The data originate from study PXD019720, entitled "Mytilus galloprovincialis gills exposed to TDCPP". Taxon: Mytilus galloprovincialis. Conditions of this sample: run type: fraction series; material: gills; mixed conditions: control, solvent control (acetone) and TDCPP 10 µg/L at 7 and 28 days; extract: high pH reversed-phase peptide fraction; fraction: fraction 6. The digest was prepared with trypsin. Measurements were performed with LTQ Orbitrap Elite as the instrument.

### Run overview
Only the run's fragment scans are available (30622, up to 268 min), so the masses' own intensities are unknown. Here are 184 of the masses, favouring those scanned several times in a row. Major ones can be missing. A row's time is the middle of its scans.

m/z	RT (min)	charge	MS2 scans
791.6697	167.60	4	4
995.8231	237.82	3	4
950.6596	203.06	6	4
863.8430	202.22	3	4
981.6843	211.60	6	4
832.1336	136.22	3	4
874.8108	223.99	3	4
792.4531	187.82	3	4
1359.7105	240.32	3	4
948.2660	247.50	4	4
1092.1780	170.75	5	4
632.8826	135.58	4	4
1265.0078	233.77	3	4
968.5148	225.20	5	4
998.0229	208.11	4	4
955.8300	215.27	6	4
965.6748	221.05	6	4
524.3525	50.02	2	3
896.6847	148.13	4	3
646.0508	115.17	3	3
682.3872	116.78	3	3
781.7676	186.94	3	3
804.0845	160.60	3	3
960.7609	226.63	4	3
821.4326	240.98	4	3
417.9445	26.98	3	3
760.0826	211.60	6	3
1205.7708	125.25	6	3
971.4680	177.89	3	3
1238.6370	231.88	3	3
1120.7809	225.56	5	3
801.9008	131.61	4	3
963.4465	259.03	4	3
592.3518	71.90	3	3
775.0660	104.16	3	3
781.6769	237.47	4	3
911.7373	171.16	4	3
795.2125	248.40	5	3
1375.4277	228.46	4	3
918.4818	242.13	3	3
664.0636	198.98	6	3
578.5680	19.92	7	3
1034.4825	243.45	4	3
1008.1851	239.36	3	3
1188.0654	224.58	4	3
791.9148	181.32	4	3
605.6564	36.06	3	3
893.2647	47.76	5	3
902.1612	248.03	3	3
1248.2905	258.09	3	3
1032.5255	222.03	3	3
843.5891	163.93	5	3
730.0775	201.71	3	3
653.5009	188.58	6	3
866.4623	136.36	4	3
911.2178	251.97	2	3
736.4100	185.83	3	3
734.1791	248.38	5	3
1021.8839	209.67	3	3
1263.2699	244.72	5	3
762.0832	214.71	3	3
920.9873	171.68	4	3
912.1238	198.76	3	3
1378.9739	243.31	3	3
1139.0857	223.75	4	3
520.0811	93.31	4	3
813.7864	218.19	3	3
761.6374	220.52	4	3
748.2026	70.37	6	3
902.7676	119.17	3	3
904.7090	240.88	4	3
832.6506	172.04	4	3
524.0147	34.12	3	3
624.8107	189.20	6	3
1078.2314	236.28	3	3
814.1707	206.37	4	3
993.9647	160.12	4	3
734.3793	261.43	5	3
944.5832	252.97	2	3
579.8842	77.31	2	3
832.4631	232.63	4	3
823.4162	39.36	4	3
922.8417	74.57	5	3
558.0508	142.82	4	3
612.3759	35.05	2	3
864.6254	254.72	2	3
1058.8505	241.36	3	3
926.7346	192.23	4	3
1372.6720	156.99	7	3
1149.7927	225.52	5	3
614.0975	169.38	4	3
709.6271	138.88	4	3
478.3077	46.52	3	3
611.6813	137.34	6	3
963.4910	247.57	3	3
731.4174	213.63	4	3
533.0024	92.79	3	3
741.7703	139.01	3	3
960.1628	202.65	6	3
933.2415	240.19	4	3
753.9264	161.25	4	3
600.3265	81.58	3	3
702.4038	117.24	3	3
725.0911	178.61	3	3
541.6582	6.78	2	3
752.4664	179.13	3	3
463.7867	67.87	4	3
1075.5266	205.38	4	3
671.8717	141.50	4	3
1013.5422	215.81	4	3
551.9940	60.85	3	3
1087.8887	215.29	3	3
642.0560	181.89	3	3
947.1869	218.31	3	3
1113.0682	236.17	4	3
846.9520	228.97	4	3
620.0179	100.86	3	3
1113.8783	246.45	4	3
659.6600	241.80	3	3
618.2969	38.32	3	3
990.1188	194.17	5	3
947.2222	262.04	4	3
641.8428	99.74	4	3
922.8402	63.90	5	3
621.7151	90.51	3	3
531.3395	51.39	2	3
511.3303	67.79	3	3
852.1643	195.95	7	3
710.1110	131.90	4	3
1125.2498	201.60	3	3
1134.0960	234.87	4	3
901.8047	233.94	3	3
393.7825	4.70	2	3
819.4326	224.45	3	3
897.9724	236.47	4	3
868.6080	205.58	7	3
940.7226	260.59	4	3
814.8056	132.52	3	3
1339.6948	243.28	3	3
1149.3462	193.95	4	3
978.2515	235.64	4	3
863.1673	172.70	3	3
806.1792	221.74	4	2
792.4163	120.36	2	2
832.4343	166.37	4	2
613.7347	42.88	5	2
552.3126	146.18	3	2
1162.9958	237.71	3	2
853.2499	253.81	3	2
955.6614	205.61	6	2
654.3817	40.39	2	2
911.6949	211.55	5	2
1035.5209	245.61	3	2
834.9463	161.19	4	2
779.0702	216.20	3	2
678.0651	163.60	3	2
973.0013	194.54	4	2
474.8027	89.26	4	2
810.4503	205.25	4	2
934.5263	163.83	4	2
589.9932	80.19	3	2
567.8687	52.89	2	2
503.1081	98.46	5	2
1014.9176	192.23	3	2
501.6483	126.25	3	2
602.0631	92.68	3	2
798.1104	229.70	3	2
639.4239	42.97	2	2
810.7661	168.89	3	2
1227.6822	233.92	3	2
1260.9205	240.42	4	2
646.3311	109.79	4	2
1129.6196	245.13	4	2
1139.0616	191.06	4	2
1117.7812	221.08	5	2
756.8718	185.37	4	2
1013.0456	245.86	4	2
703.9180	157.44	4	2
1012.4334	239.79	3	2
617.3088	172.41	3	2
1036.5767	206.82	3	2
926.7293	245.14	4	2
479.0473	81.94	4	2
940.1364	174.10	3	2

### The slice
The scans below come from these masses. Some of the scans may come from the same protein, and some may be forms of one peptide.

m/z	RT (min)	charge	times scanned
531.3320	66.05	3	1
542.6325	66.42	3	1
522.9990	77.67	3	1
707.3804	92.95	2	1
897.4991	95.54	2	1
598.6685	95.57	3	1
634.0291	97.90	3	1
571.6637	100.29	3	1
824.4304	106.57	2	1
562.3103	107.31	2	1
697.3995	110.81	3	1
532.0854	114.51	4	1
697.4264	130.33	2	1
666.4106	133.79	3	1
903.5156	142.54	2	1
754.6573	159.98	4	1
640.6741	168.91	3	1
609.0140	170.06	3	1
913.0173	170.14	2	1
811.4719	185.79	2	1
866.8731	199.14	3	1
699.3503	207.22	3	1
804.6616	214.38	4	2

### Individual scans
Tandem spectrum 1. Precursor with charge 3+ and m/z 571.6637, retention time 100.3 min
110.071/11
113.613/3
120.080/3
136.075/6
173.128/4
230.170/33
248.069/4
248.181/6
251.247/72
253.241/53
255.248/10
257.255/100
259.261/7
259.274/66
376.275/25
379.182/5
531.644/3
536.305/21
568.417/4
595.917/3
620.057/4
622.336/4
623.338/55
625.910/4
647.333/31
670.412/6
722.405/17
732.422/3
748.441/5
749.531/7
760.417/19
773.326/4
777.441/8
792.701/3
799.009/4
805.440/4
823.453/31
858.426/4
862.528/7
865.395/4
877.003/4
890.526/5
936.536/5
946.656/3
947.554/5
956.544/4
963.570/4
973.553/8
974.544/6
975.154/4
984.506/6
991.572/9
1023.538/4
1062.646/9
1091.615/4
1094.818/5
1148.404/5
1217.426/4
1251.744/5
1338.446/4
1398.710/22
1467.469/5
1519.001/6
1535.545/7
Interpreted peaks: 136.075 -> immonium Y, 230.170 -> whole tag, 376.275 -> y1, 536.305 -> y2, 623.338 -> y3, 647.333 -> b3-NH3, 722.405 -> y4, 760.417 -> b4-NH3, 777.441 -> b4, 805.440 -> y5-H2O, 823.453 -> y5, 862.528 -> a5, 890.526 -> b5, 936.536 -> y6, 974.544 -> b6-NH3, 991.572 -> b6
Likeliest peptide: [TMT6plex]-YRDIITVSC[Carbamidomethyl]K[TMT6plex] (near certain)
Protein: Uncharacterized protein (MGAL_10B087800, A0A8B6HRU8)

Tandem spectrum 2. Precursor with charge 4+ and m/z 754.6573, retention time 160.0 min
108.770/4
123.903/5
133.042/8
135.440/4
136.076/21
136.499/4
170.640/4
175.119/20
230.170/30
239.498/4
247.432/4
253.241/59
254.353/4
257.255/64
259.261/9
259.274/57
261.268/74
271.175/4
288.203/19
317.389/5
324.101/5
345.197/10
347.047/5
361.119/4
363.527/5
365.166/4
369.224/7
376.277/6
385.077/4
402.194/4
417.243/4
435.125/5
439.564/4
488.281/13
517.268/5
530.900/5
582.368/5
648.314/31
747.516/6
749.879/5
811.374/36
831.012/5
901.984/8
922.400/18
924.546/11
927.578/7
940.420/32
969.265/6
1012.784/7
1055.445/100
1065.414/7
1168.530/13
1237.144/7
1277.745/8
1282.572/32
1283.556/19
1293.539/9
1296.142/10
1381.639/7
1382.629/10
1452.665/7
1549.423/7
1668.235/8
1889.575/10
Interpreted peaks: 133.042 -> immonium C(cam), 136.076 -> immonium Y, 175.119 -> y1, 230.170 -> whole tag, 271.175 -> y2-NH3, 288.203 -> y2, 324.101 -> internal-YC[Carbamidomethyl], 345.197 -> b1, 361.119 -> internal-C[Carbamidomethyl]AE, 417.243 -> y3, 488.281 -> y4, 648.314 -> y5, 811.374 -> y6, 922.400 -> y7-H2O, 924.546 -> b10^2+, 940.420 -> y7, 1055.445 -> y8, 1168.530 -> y9, 1282.572 -> y10, 1381.639 -> y11, 1452.665 -> y12
Likeliest peptide: [TMT6plex]-DLK[TMT6plex]DK[TMT6plex]FEAVNIDEYC[Carbamidomethyl]AELR (near certain)
Protein: Tektin (MGAL_10B025588, A0A8B6GPN2)

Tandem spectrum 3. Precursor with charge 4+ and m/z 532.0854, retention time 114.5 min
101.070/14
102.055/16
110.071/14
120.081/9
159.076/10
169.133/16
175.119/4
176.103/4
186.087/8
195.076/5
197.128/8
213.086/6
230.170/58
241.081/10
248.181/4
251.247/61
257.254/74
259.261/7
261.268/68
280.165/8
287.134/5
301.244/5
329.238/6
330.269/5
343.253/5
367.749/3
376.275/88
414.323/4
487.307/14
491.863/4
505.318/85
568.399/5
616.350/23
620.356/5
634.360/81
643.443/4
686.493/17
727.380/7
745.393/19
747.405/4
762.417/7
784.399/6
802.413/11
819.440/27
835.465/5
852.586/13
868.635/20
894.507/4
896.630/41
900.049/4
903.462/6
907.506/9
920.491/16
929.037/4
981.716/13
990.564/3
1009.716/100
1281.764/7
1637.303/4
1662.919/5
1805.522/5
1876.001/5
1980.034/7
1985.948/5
Interpreted peaks: 101.070 -> immonium Q, 102.055 -> immonium E, 159.076 -> internal-TG, 169.133 -> internal-PV-CO, 186.087 -> internal-GQ, 197.128 -> internal-PV, 230.170 -> whole tag, 287.134 -> internal-TGQ, 301.244 -> a1, 329.238 -> b1, 376.275 -> y1, 487.307 -> y2-H2O, 505.318 -> y2, 568.399 -> internal-K[TMT6plex]PL, 616.350 -> y3-H2O, 634.360 -> y3, 686.493 -> b2, 745.393 -> y4-NH3, 762.417 -> y4, 802.413 -> y5-NH3, 819.440 -> y5, 868.635 -> a4, 896.630 -> b4, 903.462 -> y6-NH3, 920.491 -> y6, 981.716 -> a5, 1009.716 -> b5
Likeliest peptide: [TMT6plex]-VK[TMT6plex]PLLPVTGQEEK[TMT6plex] (near certain)
Protein: Myosin heavy chain (MGAL_10B062845, A0A8B6EPW8)

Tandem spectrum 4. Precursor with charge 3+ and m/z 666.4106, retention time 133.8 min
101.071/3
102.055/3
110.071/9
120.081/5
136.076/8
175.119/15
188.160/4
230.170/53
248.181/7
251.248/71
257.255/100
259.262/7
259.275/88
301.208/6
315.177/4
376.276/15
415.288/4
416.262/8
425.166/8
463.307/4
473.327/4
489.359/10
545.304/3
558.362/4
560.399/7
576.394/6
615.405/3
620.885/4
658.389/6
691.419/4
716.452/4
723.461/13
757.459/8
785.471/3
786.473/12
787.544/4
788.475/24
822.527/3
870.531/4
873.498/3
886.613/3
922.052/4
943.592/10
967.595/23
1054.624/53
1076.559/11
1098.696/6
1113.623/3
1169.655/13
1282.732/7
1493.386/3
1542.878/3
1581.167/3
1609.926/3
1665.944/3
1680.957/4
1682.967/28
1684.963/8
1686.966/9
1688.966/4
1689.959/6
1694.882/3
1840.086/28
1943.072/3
Interpreted peaks: 101.071 -> immonium Q, 102.055 -> immonium E, 175.119 -> y1, 230.170 -> whole tag, 301.208 -> b1, 416.262 -> y3, 545.304 -> y4, 620.885 -> b8^2+, 658.389 -> y5, 757.459 -> y6, 943.592 -> b5, 967.595 -> y8, 1054.624 -> y9, 1169.655 -> y10, 1282.732 -> y11
Likeliest peptide: [TMT6plex]-AGK[TMT6plex]IDSPLVLEQLR (near certain)
Protein: Myosin heavy chain (MGAL_10B062845, A0A8B6EPW8)

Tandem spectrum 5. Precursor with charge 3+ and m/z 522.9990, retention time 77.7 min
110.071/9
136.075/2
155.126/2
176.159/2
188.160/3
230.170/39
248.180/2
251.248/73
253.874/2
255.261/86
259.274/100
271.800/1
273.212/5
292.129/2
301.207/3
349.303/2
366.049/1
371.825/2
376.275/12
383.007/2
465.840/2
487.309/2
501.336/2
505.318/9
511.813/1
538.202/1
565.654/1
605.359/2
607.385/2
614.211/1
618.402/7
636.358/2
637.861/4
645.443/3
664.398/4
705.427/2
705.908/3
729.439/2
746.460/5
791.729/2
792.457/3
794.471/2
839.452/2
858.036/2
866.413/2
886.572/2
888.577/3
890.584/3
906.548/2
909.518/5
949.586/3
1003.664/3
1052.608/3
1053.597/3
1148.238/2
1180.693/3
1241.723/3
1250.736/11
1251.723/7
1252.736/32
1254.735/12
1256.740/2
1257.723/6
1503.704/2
Interpreted peaks: 136.075 -> immonium Y, 230.170 -> whole tag, 273.212 -> a1, 301.207 -> b1, 376.275 -> y1, 487.309 -> y2-H2O, 505.318 -> y2, 618.402 -> y3, 729.439 -> y4-NH3, 746.460 -> y4, 909.518 -> y5, 949.586 -> b4
Likeliest peptide: [TMT6plex]-AK[TMT6plex]YQLEK[TMT6plex] (very likely)
Protein: Tektin (MGAL_10B025588, A0A8B6GPN2)

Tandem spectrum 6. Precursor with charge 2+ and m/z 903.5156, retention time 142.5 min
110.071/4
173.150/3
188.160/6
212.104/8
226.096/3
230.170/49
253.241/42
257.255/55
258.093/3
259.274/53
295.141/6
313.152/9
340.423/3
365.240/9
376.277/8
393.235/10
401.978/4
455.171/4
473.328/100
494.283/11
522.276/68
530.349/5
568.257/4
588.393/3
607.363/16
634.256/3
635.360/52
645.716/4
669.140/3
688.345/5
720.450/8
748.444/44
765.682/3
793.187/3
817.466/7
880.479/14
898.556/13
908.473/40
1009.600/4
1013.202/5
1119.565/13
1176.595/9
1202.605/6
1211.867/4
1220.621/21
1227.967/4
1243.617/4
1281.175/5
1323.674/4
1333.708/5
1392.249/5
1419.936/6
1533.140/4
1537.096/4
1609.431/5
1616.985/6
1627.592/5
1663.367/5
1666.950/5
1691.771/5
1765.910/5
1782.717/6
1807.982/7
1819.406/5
Interpreted peaks: 212.104 -> internal-PN, 230.170 -> whole tag, 258.093 -> internal-C[Carbamidomethyl]P, 295.141 -> internal-PNT-H2O, 313.152 -> internal-PNT, 365.240 -> a1, 376.277 -> y1, 393.235 -> b1, 473.328 -> y2, 494.283 -> a2, 522.276 -> b2, 607.363 -> a3, 635.360 -> b3, 720.450 -> a4, 748.444 -> b4, 880.479 -> a5, 898.556 -> y6, 908.473 -> b5, 1119.565 -> b7, 1202.605 -> b8-H2O, 1220.621 -> b8, 1333.708 -> b9
Likeliest peptide: [TMT6plex]-YEILC[Carbamidomethyl]PNTIPK[TMT6plex] (near certain)
Protein: Myosin heavy chain (MGAL_10B062845, A0A8B6EPW8)

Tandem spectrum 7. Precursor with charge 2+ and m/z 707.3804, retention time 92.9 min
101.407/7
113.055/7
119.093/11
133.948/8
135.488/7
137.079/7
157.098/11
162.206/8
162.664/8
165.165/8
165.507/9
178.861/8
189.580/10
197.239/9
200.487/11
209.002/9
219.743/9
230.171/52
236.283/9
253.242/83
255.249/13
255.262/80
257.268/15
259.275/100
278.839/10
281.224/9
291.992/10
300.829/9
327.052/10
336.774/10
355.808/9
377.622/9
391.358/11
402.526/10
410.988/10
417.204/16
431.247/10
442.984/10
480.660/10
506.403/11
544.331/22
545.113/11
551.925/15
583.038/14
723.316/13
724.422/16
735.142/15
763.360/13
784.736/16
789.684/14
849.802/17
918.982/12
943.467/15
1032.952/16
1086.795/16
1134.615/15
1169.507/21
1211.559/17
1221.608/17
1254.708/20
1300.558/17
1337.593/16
Interpreted peaks: none made
Likeliest peptide: unassigned

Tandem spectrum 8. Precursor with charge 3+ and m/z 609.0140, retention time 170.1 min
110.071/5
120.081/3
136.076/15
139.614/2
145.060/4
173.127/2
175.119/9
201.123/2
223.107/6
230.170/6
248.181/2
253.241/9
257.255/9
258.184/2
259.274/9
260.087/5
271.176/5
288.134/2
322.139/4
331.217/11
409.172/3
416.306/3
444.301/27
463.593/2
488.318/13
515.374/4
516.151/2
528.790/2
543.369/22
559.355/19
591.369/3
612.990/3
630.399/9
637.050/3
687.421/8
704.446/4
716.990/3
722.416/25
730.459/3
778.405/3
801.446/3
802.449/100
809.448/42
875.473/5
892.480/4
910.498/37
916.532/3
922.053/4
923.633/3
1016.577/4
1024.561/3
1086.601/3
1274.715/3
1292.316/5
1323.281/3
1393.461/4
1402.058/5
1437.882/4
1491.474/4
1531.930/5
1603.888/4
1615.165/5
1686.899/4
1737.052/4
Interpreted peaks: 136.076 -> immonium Y, 145.060 -> internal-SG, 173.127 -> internal-SI-CO, 175.119 -> y1, 201.123 -> internal-SI, 230.170 -> whole tag, 260.087 -> internal-SGD, 271.176 -> y2-NH3, 322.139 -> internal-SYA, 331.217 -> b1, 409.172 -> internal-SYAS, 416.306 -> a2, 444.301 -> b2, 488.318 -> y4, 515.374 -> a3, 543.369 -> b3, 559.355 -> y5, 630.399 -> b4, 687.421 -> b5, 722.416 -> y6, 802.449 -> b6, 809.448 -> y7, 892.480 -> y8-H2O, 910.498 -> y8, 1016.577 -> b8
Likeliest peptide: [TMT6plex]-TIVSGDLTSYASIIR (near certain)
Protein: Uncharacterized protein (MGAL_10B087800, A0A8B6HRU8)

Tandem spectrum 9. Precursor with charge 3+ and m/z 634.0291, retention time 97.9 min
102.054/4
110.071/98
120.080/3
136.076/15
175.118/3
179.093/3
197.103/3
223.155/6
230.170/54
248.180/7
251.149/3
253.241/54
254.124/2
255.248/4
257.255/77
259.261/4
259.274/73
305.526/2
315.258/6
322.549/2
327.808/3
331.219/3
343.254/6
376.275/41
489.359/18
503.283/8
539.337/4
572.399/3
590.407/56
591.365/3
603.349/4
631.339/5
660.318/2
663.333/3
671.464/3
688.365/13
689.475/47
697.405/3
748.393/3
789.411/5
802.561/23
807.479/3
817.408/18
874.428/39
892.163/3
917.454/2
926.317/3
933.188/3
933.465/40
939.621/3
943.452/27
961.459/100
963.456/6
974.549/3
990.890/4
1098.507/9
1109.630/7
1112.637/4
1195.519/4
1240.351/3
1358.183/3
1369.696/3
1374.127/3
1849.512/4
Interpreted peaks: 102.054 -> immonium E, 110.071 -> immonium H, 223.155 -> internal-HL-CO, 230.170 -> whole tag, 251.149 -> internal-HL, 315.258 -> a1, 343.254 -> b1, 376.275 -> y1, 489.359 -> y2, 503.283 -> b2, 572.399 -> y3-H2O, 590.407 -> y3, 603.349 -> a3, 631.339 -> b3, 671.464 -> y4-H2O, 688.365 -> b4, 689.475 -> y4, 789.411 -> a5, 802.561 -> y5, 817.408 -> b5, 874.428 -> b6, 933.465 -> a7, 939.621 -> y6, 943.452 -> b7-H2O, 961.459 -> b7
Likeliest peptide: [TMT6plex]-IC[Carbamidomethyl]QGEGSHLVTIK[TMT6plex] (near certain)
Protein: Uncharacterized protein (MGAL_10B087800, A0A8B6HRU8)

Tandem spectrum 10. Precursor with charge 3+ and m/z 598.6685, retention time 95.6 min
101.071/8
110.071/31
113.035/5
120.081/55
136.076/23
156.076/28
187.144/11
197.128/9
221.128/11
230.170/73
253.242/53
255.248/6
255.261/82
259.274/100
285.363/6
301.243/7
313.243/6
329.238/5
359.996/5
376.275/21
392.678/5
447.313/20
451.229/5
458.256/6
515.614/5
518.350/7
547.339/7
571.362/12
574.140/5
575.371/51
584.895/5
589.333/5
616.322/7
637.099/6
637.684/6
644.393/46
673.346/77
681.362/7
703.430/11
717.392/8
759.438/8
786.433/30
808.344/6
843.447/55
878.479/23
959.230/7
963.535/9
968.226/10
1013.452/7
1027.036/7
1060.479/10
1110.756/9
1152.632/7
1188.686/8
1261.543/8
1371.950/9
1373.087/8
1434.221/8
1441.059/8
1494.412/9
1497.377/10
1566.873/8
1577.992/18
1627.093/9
Interpreted peaks: 101.071 -> immonium Q, 120.081 -> immonium F, 230.170 -> whole tag, 376.275 -> y1, 447.313 -> y2, 458.256 -> b2, 518.350 -> y3, 575.371 -> y4, 616.322 -> b4, 673.346 -> b5, 703.430 -> y5, 786.433 -> b6, 843.447 -> b7
Likeliest peptide: [TMT6plex]-NNSAGLGFTQGAAK[TMT6plex] (near certain)
Protein: Tektin (MGAL_10B025588, A0A8B6GPN2)

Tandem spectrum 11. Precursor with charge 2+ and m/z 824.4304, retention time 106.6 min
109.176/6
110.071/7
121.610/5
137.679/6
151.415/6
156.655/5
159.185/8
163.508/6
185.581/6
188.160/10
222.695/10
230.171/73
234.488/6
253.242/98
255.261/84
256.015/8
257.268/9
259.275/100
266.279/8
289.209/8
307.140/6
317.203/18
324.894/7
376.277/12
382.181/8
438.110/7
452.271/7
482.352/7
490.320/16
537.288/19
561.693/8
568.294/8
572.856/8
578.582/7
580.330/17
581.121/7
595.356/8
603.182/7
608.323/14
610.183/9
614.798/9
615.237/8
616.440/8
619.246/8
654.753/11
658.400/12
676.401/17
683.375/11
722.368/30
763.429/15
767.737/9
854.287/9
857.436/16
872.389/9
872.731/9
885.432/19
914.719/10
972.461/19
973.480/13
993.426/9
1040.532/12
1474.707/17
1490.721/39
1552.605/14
Interpreted peaks: 230.171 -> whole tag, 289.209 -> a1, 317.203 -> b1, 376.277 -> y1, 452.271 -> a2, 490.320 -> y2, 537.288 -> b3, 580.330 -> a4, 608.323 -> b4, 676.401 -> y3, 722.368 -> b5, 763.429 -> y4, 857.436 -> a6, 885.432 -> b6, 972.461 -> b7, 1040.532 -> y6
Likeliest peptide: [TMT6plex]-SYGANYSWNK[TMT6plex] (near certain)
Protein: NADH dehydrogenase [ubiquinone] iron-sulfur protein 4, mitochondrial (MGAL_10B053330, A0A8B6BM85)

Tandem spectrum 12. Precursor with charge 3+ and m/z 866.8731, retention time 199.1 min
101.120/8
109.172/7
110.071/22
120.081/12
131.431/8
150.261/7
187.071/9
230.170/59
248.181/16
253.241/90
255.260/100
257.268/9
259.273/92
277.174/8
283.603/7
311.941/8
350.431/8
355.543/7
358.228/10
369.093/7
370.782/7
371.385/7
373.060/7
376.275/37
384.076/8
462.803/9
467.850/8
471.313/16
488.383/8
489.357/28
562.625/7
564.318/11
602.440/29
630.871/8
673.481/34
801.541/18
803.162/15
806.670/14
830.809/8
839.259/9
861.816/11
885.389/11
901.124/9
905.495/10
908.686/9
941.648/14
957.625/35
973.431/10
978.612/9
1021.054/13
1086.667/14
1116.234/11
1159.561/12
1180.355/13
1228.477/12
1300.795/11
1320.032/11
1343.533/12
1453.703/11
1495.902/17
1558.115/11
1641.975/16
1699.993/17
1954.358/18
Interpreted peaks: 230.170 -> whole tag, 358.228 -> b1, 376.275 -> y1, 471.313 -> b2, 489.357 -> y2, 602.440 -> y3, 673.481 -> y4, 801.541 -> y5, 941.648 -> b4, 957.625 -> y7, 1086.667 -> y8, 1300.795 -> y10, 1495.902 -> b9-NH3, 1641.975 -> b10
Likeliest peptide: [TMT6plex]-QLIK[TMT6plex]EVETIEGVQALLK[TMT6plex] (near certain)
Protein: Tektin (MGAL_10B025588, A0A8B6GPN2)

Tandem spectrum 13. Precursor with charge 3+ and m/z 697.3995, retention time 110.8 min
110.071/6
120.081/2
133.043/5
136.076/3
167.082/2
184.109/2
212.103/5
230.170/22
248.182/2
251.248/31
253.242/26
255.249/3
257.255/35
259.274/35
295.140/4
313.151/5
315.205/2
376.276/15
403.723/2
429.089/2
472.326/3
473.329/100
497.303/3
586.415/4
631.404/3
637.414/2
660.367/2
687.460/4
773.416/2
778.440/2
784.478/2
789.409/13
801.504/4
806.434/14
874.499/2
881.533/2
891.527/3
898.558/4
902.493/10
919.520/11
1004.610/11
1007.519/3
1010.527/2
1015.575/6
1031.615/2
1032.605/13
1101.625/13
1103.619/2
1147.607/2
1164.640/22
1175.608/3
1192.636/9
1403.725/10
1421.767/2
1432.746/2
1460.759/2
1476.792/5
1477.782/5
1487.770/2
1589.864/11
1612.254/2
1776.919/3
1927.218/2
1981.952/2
Relative to scan 6, the neutral mass is about 284.16 Da heavier. Recurring here: that scan's y1, y2 and y6. Moved by the same mass: that scan's b2 to 806.434 (b4 here), b3 to 919.520 (b5 here), b4 to 1032.605 (b6 here), b5 to 1192.636 (b7 here), b7 to 1403.725 (b9 here).
Interpreted peaks: 133.043 -> immonium C(cam), 136.076 -> immonium Y, 184.109 -> internal-PN-CO, 212.103 -> internal-PN, 230.170 -> whole tag, 295.140 -> internal-PNT-H2O, 313.151 -> internal-PNT, 376.276 -> y1, 403.723 -> b4^2+, 473.329 -> y2, 497.303 -> b2-NH3, 586.415 -> y3, 660.367 -> b3-NH3, 687.460 -> y4, 778.440 -> a4, 784.478 -> y5-NH3, 789.409 -> b4-NH3, 801.504 -> y5, 806.434 -> b4, 881.533 -> y6-NH3, 891.527 -> a5, 898.558 -> y6, 902.493 -> b5-NH3, 919.520 -> b5, 1004.610 -> a6, 1015.575 -> b6-NH3, 1032.605 -> b6, 1164.640 -> a7, 1175.608 -> b7-NH3, 1192.636 -> b7, 1403.725 -> b9
Likeliest peptide: [TMT6plex]-QRYEILC[Carbamidomethyl]PNTIPK[TMT6plex] (near certain)
Protein: Myosin heavy chain (MGAL_10B062845, A0A8B6EPW8)

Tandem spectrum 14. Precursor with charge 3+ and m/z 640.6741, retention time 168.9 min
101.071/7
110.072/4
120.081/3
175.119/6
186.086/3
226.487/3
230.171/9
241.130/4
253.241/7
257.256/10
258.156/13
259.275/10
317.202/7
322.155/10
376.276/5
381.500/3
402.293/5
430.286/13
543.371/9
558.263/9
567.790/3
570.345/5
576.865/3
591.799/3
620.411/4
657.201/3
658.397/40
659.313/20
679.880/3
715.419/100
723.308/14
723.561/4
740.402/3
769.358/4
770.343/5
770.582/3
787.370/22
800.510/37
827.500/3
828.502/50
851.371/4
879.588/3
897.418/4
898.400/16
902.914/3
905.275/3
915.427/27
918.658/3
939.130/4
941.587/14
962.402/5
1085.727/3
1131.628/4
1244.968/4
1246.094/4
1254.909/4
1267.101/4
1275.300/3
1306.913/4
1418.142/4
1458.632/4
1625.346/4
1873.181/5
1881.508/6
Interpreted peaks: 101.071 -> immonium Q, 175.119 -> y1, 186.086 -> internal-AN, 230.171 -> whole tag, 258.156 -> y2-CH4SO, 317.202 -> b1, 322.155 -> y2, 402.293 -> a2, 430.286 -> b2, 543.371 -> b3, 558.263 -> y5-CH4SO, 658.397 -> b4, 659.313 -> y6-CH4SO, 715.419 -> b5, 723.308 -> y6, 787.370 -> y7-CH4SO, 800.510 -> a6, 828.502 -> b6, 851.371 -> y7, 915.427 -> y8-CH4SO, 941.587 -> b7, 962.402 -> y8-NH3
Likeliest peptide: [TMT6plex]-SLIDGILQQTANDM[Oxidation]R (near certain)
Protein: Tektin (MGAL_10B025588, A0A8B6GPN2)

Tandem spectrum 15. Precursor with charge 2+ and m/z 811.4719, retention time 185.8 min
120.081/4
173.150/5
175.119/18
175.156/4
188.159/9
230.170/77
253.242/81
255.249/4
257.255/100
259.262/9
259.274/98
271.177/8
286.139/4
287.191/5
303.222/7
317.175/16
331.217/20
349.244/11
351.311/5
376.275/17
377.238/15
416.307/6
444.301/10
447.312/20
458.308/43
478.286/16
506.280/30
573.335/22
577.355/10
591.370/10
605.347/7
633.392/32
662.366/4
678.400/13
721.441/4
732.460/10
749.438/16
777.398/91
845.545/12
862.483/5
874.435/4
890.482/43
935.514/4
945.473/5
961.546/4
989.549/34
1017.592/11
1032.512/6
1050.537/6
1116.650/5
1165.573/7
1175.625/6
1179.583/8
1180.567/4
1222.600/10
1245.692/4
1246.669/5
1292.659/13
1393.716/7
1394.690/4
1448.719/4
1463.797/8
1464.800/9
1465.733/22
Interpreted peaks: 120.081 -> immonium F, 230.170 -> whole tag, 286.139 -> internal-EVG, 349.244 -> a1, 376.275 -> y1, 377.238 -> b1, 447.312 -> y2, 478.286 -> a2, 506.280 -> b2, 577.355 -> a3, 605.347 -> b3, 633.392 -> y3, 662.366 -> b4, 732.460 -> y4, 777.398 -> b5, 845.545 -> y5, 862.483 -> a6, 890.482 -> b6, 989.549 -> b7, 1017.592 -> y7, 1116.650 -> y8, 1175.625 -> b8, 1245.692 -> y9, 1246.669 -> b9
Likeliest peptide: [TMT6plex]-FEVGDLVWAK[TMT6plex] (near certain)
Protein: PWWP domain-containing protein (MGAL_10B084722, A0A8B6FRZ9)
Probable co-eluting peptide: [TMT6plex]-TIFSAWDDGIIR, charge 2, m/z 811.94; its peaks: 175.119 -> y1, 444.301 -> b2, 458.308 -> y4, 573.335 -> y5, 591.370 -> b3, 678.400 -> b4, 749.438 -> b5, 874.435 -> y7, 935.514 -> b6, 945.473 -> y8, 1032.512 -> y9, 1050.537 -> b7, 1165.573 -> b8, 1179.583 -> y10, 1222.600 -> b9, 1292.659 -> y11

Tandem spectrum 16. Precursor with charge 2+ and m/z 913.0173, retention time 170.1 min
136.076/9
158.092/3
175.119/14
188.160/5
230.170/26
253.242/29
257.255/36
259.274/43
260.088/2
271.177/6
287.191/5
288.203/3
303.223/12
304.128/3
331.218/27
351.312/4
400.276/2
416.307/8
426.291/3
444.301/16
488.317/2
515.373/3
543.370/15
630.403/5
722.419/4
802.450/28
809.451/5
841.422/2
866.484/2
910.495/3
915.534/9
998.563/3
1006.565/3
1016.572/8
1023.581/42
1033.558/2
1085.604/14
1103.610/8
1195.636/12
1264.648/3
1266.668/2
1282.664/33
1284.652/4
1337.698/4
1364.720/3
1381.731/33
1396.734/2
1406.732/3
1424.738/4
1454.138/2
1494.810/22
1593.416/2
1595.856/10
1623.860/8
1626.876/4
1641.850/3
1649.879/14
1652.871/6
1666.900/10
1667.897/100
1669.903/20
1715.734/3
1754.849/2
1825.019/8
The same neutral mass as scan 8, at another charge and at about the same time. Recurring here: scan 8's b4, b6, b8, y1, y4, y6, y7 and y8.
Interpreted peaks: 136.076 -> immonium Y, 158.092 -> y1-NH3, 175.119 -> y1, 230.170 -> whole tag, 260.088 -> internal-SGD, 271.177 -> y2-NH3, 288.203 -> y2, 303.223 -> a1, 331.218 -> b1, 416.307 -> a2, 426.291 -> b2-H2O, 444.301 -> b2, 488.317 -> y4, 515.373 -> a3, 543.370 -> b3, 630.403 -> b4, 722.419 -> y6, 802.450 -> b6, 809.451 -> y7, 910.495 -> y8, 915.534 -> b7, 998.563 -> b8-H2O, 1006.565 -> y9-NH3, 1016.572 -> b8, 1023.581 -> y9, 1085.604 -> b9-H2O, 1103.610 -> b9, 1195.636 -> y11, 1264.648 -> y12-H2O, 1266.668 -> b10, 1282.664 -> y12, 1381.731 -> y13, 1406.732 -> b12-H2O, 1424.738 -> b12, 1494.810 -> y14, 1825.019 -> precursor
Likeliest peptide: [TMT6plex]-TIVSGDLTSYASIIR (near certain)
Protein: Uncharacterized protein (MGAL_10B087800, A0A8B6HRU8)

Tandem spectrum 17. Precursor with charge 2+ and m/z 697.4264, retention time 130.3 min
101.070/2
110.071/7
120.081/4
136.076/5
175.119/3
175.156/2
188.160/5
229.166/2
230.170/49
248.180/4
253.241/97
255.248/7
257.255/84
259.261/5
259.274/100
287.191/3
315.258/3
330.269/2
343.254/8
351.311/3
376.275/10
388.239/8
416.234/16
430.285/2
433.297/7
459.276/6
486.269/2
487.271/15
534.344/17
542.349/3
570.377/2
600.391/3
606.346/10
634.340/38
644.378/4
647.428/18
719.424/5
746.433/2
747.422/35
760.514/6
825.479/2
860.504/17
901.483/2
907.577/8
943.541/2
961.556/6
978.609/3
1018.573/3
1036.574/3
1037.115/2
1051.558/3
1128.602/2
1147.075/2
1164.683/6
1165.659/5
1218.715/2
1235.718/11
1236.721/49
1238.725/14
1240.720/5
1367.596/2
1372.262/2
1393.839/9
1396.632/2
Interpreted peaks: 120.081 -> immonium F, 230.170 -> whole tag, 287.191 -> b1, 376.275 -> y1, 388.239 -> a2, 416.234 -> b2, 433.297 -> y2, 459.276 -> a3, 487.271 -> b3, 534.344 -> y3, 606.346 -> a4, 634.340 -> b4, 647.428 -> y4, 719.424 -> a5, 747.422 -> b5, 760.514 -> y5, 860.504 -> b6, 907.577 -> y6, 943.541 -> b7-H2O, 961.556 -> b7, 978.609 -> y7, 1018.573 -> b8, 1393.839 -> precursor
Likeliest peptide: [TMT6plex]-GEAFILTGK[TMT6plex] (likely)

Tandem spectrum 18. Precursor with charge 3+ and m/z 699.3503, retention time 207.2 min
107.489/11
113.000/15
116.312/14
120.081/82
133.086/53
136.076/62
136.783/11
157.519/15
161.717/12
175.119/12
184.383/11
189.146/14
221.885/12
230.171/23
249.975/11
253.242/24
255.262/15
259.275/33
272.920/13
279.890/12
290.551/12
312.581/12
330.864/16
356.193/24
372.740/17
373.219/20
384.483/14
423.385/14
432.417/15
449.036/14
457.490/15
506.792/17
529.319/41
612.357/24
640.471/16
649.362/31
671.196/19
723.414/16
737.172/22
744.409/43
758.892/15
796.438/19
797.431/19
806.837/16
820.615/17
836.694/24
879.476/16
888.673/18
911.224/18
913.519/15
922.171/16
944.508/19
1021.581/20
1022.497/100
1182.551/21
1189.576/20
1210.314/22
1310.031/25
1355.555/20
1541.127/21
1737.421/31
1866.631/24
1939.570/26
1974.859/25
Interpreted peaks: 120.081 -> immonium F, 136.076 -> immonium Y, 175.119 -> y1, 230.171 -> whole tag, 356.193 -> y3-NH3, 373.219 -> y3, 529.319 -> b3, 612.357 -> b4-H2O, 649.362 -> y5, 744.409 -> b5, 796.438 -> y6, 1022.497 -> b7, 1189.576 -> y9
Likeliest peptide: [TMT6plex]-ALDTNYDMFFYLPTR (near certain)
Protein: Uncharacterized protein (MGAL_10B087800, A0A8B6HRU8)

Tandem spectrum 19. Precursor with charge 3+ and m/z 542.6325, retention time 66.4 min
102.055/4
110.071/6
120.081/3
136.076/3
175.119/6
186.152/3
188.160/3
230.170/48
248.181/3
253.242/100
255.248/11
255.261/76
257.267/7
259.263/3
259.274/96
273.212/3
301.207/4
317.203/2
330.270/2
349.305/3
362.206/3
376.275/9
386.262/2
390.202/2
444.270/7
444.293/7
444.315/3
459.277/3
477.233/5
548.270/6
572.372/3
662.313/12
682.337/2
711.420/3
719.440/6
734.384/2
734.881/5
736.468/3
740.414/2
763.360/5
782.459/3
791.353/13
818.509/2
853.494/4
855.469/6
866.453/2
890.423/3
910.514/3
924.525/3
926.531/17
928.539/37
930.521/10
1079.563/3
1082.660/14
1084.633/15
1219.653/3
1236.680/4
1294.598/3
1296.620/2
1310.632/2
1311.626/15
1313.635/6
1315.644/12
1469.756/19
Interpreted peaks: 102.055 -> immonium E, 120.081 -> immonium F, 175.119 -> y1, 230.170 -> whole tag, 362.206 -> a1, 390.202 -> b1, 477.233 -> b2, 548.270 -> b3, 572.372 -> y3-NH3, 662.313 -> b4, 719.440 -> y4-NH3, 736.468 -> y4, 763.360 -> a5, 791.353 -> b5, 818.509 -> y5-NH3, 890.423 -> b6, 1219.653 -> y9-NH3, 1236.680 -> y9
Likeliest peptide: [TMT6plex]-C[Carbamidomethyl]SANEVFK[TMT6plex]GR (very likely)
Protein: Uncharacterized protein (MGAL_10B087800, A0A8B6HRU8)

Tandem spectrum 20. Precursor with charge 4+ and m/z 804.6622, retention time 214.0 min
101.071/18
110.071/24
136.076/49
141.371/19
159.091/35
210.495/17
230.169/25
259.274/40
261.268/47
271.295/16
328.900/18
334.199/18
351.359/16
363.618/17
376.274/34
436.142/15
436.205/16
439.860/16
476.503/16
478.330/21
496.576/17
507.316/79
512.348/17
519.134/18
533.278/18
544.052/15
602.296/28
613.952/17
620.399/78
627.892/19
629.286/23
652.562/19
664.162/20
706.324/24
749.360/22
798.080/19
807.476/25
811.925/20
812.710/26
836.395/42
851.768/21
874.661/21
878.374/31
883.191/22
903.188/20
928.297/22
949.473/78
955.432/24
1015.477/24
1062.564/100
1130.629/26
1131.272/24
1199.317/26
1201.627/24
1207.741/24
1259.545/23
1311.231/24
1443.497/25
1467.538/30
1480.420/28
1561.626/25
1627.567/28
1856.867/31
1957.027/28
Interpreted peaks: 101.071 -> immonium Q, 110.071 -> immonium H, 136.076 -> immonium Y, 159.091 -> immonium W, 230.169 -> whole tag, 376.274 -> y1, 507.316 -> y2, 602.296 -> b4, 620.399 -> y3, 749.360 -> b5, 836.395 -> b6, 949.473 -> b7, 1062.564 -> b8
Likeliest peptide: [TMT6plex]-ADADFSLIHYAGQVDYSAQQWLMK[TMT6plex] (very likely)
Protein: Myosin heavy chain (MGAL_10B062845, A0A8B6EPW8)

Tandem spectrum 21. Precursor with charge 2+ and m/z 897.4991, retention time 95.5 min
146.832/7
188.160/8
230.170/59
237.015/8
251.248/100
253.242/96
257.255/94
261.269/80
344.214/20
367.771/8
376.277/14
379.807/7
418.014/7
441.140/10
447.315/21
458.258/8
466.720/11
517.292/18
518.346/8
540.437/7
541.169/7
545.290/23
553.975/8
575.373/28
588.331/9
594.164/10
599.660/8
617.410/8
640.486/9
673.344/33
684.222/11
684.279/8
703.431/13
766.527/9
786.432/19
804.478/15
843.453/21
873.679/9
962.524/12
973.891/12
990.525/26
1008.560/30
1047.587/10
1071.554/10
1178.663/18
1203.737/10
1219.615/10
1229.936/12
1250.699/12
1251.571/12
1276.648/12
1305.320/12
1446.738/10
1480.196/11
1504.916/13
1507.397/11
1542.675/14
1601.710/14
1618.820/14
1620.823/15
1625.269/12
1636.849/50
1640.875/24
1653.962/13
Same neutral mass as scan 10, at another charge and at about the same time. The peaks in common include that scan's b5, b6, b7, y1, y2, y3, y4 and y5.
Interpreted peaks: 230.170 -> whole tag, 344.214 -> b1, 376.277 -> y1, 447.315 -> y2, 458.258 -> b2, 517.292 -> a3, 518.346 -> y3, 545.290 -> b3, 575.373 -> y4, 673.344 -> b5, 703.431 -> y5, 786.432 -> b6, 804.478 -> y6, 843.453 -> b7, 962.524 -> a8, 990.525 -> b8, 1008.560 -> y8, 1178.663 -> y10, 1219.615 -> b10, 1276.648 -> b11
Likeliest peptide: [TMT6plex]-NNSAGLGFTQGAAK[TMT6plex] (near certain)
Protein: Tektin (MGAL_10B025588, A0A8B6GPN2)

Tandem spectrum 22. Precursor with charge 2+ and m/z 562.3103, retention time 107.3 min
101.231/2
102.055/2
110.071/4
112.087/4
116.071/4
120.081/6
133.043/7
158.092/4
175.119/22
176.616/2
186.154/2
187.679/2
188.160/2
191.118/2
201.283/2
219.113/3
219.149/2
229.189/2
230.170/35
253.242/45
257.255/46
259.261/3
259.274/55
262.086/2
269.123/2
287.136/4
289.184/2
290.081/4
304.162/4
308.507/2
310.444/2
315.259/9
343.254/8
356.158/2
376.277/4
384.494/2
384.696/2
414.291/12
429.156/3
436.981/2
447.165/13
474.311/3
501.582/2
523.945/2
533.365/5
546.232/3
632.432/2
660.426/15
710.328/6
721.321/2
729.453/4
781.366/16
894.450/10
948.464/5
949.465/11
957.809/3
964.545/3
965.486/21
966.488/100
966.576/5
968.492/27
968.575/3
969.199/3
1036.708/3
Interpreted peaks: 102.055 -> immonium E, 112.087 -> immonium R-NH3, 120.081 -> immonium F, 133.043 -> immonium C(cam), 158.092 -> y1-NH3, 175.119 -> y1, 230.170 -> whole tag, 287.136 -> y2-NH3, 304.162 -> y2, 315.259 -> a1, 343.254 -> b1, 414.291 -> b2, 447.165 -> y3-NH3, 533.365 -> a3, 546.232 -> y4-NH3, 632.432 -> a4, 660.426 -> b4, 710.328 -> y5, 781.366 -> y6
Likeliest peptide: [TMT6plex]-LAFVC[Carbamidomethyl]ER (very likely)
Protein: Uncharacterized protein (MGAL_10B087800, A0A8B6HRU8)

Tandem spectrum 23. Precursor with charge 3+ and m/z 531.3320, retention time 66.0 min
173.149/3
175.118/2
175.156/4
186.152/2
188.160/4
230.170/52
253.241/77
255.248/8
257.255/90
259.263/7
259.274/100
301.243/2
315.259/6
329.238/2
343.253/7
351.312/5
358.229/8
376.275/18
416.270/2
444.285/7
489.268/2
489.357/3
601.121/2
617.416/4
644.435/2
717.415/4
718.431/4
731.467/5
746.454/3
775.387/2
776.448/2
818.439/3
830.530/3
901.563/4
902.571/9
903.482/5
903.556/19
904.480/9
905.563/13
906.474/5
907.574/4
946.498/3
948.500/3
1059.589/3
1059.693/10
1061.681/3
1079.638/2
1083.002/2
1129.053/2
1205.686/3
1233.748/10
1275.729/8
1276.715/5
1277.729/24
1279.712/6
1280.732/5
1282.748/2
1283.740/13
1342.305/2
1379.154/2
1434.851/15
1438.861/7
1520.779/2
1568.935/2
Interpreted peaks: 230.170 -> whole tag, 358.229 -> b1, 376.275 -> y1, 489.268 -> b2, 489.357 -> y2, 617.416 -> y3, 746.454 -> y4
Likeliest peptide: [TMT6plex]-QMK[TMT6plex]EQIK[TMT6plex] (very likely)
Protein: Uncharacterized protein (MGAL_10B075733, A0A8B6D3W7)

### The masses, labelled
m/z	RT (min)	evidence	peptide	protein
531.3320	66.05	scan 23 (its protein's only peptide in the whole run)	[TMT6plex]-QMK[TMT6plex]EQIK[TMT6plex]	Uncharacterized protein (A0A8B6D3W7) (rests on one peptide)
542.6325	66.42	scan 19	[TMT6plex]-C[Carbamidomethyl]SANEVFK[TMT6plex]GR	Uncharacterized protein (A0A8B6HRU8)
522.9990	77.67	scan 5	[TMT6plex]-AK[TMT6plex]YQLEK[TMT6plex]	Tektin (A0A8B6GPN2)
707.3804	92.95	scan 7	unknown	-
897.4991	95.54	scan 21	[TMT6plex]-NNSAGLGFTQGAAK[TMT6plex]	Tektin (A0A8B6GPN2)
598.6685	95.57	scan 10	[TMT6plex]-NNSAGLGFTQGAAK[TMT6plex]	Tektin (A0A8B6GPN2)
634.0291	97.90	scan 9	[TMT6plex]-IC[Carbamidomethyl]QGEGSHLVTIK[TMT6plex]	Uncharacterized protein (A0A8B6HRU8)
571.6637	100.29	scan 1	[TMT6plex]-YRDIITVSC[Carbamidomethyl]K[TMT6plex]	Uncharacterized protein (A0A8B6HRU8)
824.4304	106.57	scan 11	[TMT6plex]-SYGANYSWNK[TMT6plex]	NADH dehydrogenase [ubiquinone] iron-sulfur protein 4, mitochondrial (A0A8B6BM85)
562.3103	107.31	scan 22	[TMT6plex]-LAFVC[Carbamidomethyl]ER	Uncharacterized protein (A0A8B6HRU8)
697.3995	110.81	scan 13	[TMT6plex]-QRYEILC[Carbamidomethyl]PNTIPK[TMT6plex]	Myosin heavy chain (A0A8B6EPW8)
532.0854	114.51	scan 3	[TMT6plex]-VK[TMT6plex]PLLPVTGQEEK[TMT6plex]	Myosin heavy chain (A0A8B6EPW8)
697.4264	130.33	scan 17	[TMT6plex]-GEAFILTGK[TMT6plex] (uncertain)	-
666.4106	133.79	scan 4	[TMT6plex]-AGK[TMT6plex]IDSPLVLEQLR	Myosin heavy chain (A0A8B6EPW8)
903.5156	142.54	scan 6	[TMT6plex]-YEILC[Carbamidomethyl]PNTIPK[TMT6plex]	Myosin heavy chain (A0A8B6EPW8)
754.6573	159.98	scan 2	[TMT6plex]-DLK[TMT6plex]DK[TMT6plex]FEAVNIDEYC[Carbamidomethyl]AELR	Tektin (A0A8B6GPN2)
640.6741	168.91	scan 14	[TMT6plex]-SLIDGILQQTANDM[Oxidation]R	Tektin (A0A8B6GPN2)
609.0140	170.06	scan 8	[TMT6plex]-TIVSGDLTSYASIIR	Uncharacterized protein (A0A8B6HRU8)
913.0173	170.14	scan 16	[TMT6plex]-TIVSGDLTSYASIIR	Uncharacterized protein (A0A8B6HRU8)
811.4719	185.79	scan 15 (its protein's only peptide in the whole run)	[TMT6plex]-FEVGDLVWAK[TMT6plex]	PWWP domain-containing protein (A0A8B6FRZ9) (rests on one peptide)
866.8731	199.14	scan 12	[TMT6plex]-QLIK[TMT6plex]EVETIEGVQALLK[TMT6plex]	Tektin (A0A8B6GPN2)
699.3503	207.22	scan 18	[TMT6plex]-ALDTNYDMFFYLPTR	Uncharacterized protein (A0A8B6HRU8)
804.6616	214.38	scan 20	[TMT6plex]-ADADFSLIHYAGQVDYSAQQWLMK[TMT6plex]	Myosin heavy chain (A0A8B6EPW8)

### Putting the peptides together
- Scans 1, 8, 9, 16, 18, 19 and 22: 6 peptides of Uncharacterized protein (MGAL_10B087800, A0A8B6HRU8). These scans cover residues 56-68, 158-164, 589-598, 705-719, 2119-2128 and 2445-2459 of its 2948 residues.
- Scans 2, 5, 10, 12, 14 and 21: 5 peptides of Tektin (MGAL_10B025588, A0A8B6GPN2). These scans cover residues 135-151, 167-206 and 240-254 of its 402 residues.
- Scans 3, 4, 6, 13 and 20: 5 peptides of Myosin heavy chain (MGAL_10B062845, A0A8B6EPW8). These scans cover residues 100-123, 212-225, 251-263 and 366-378 of its 1489 residues.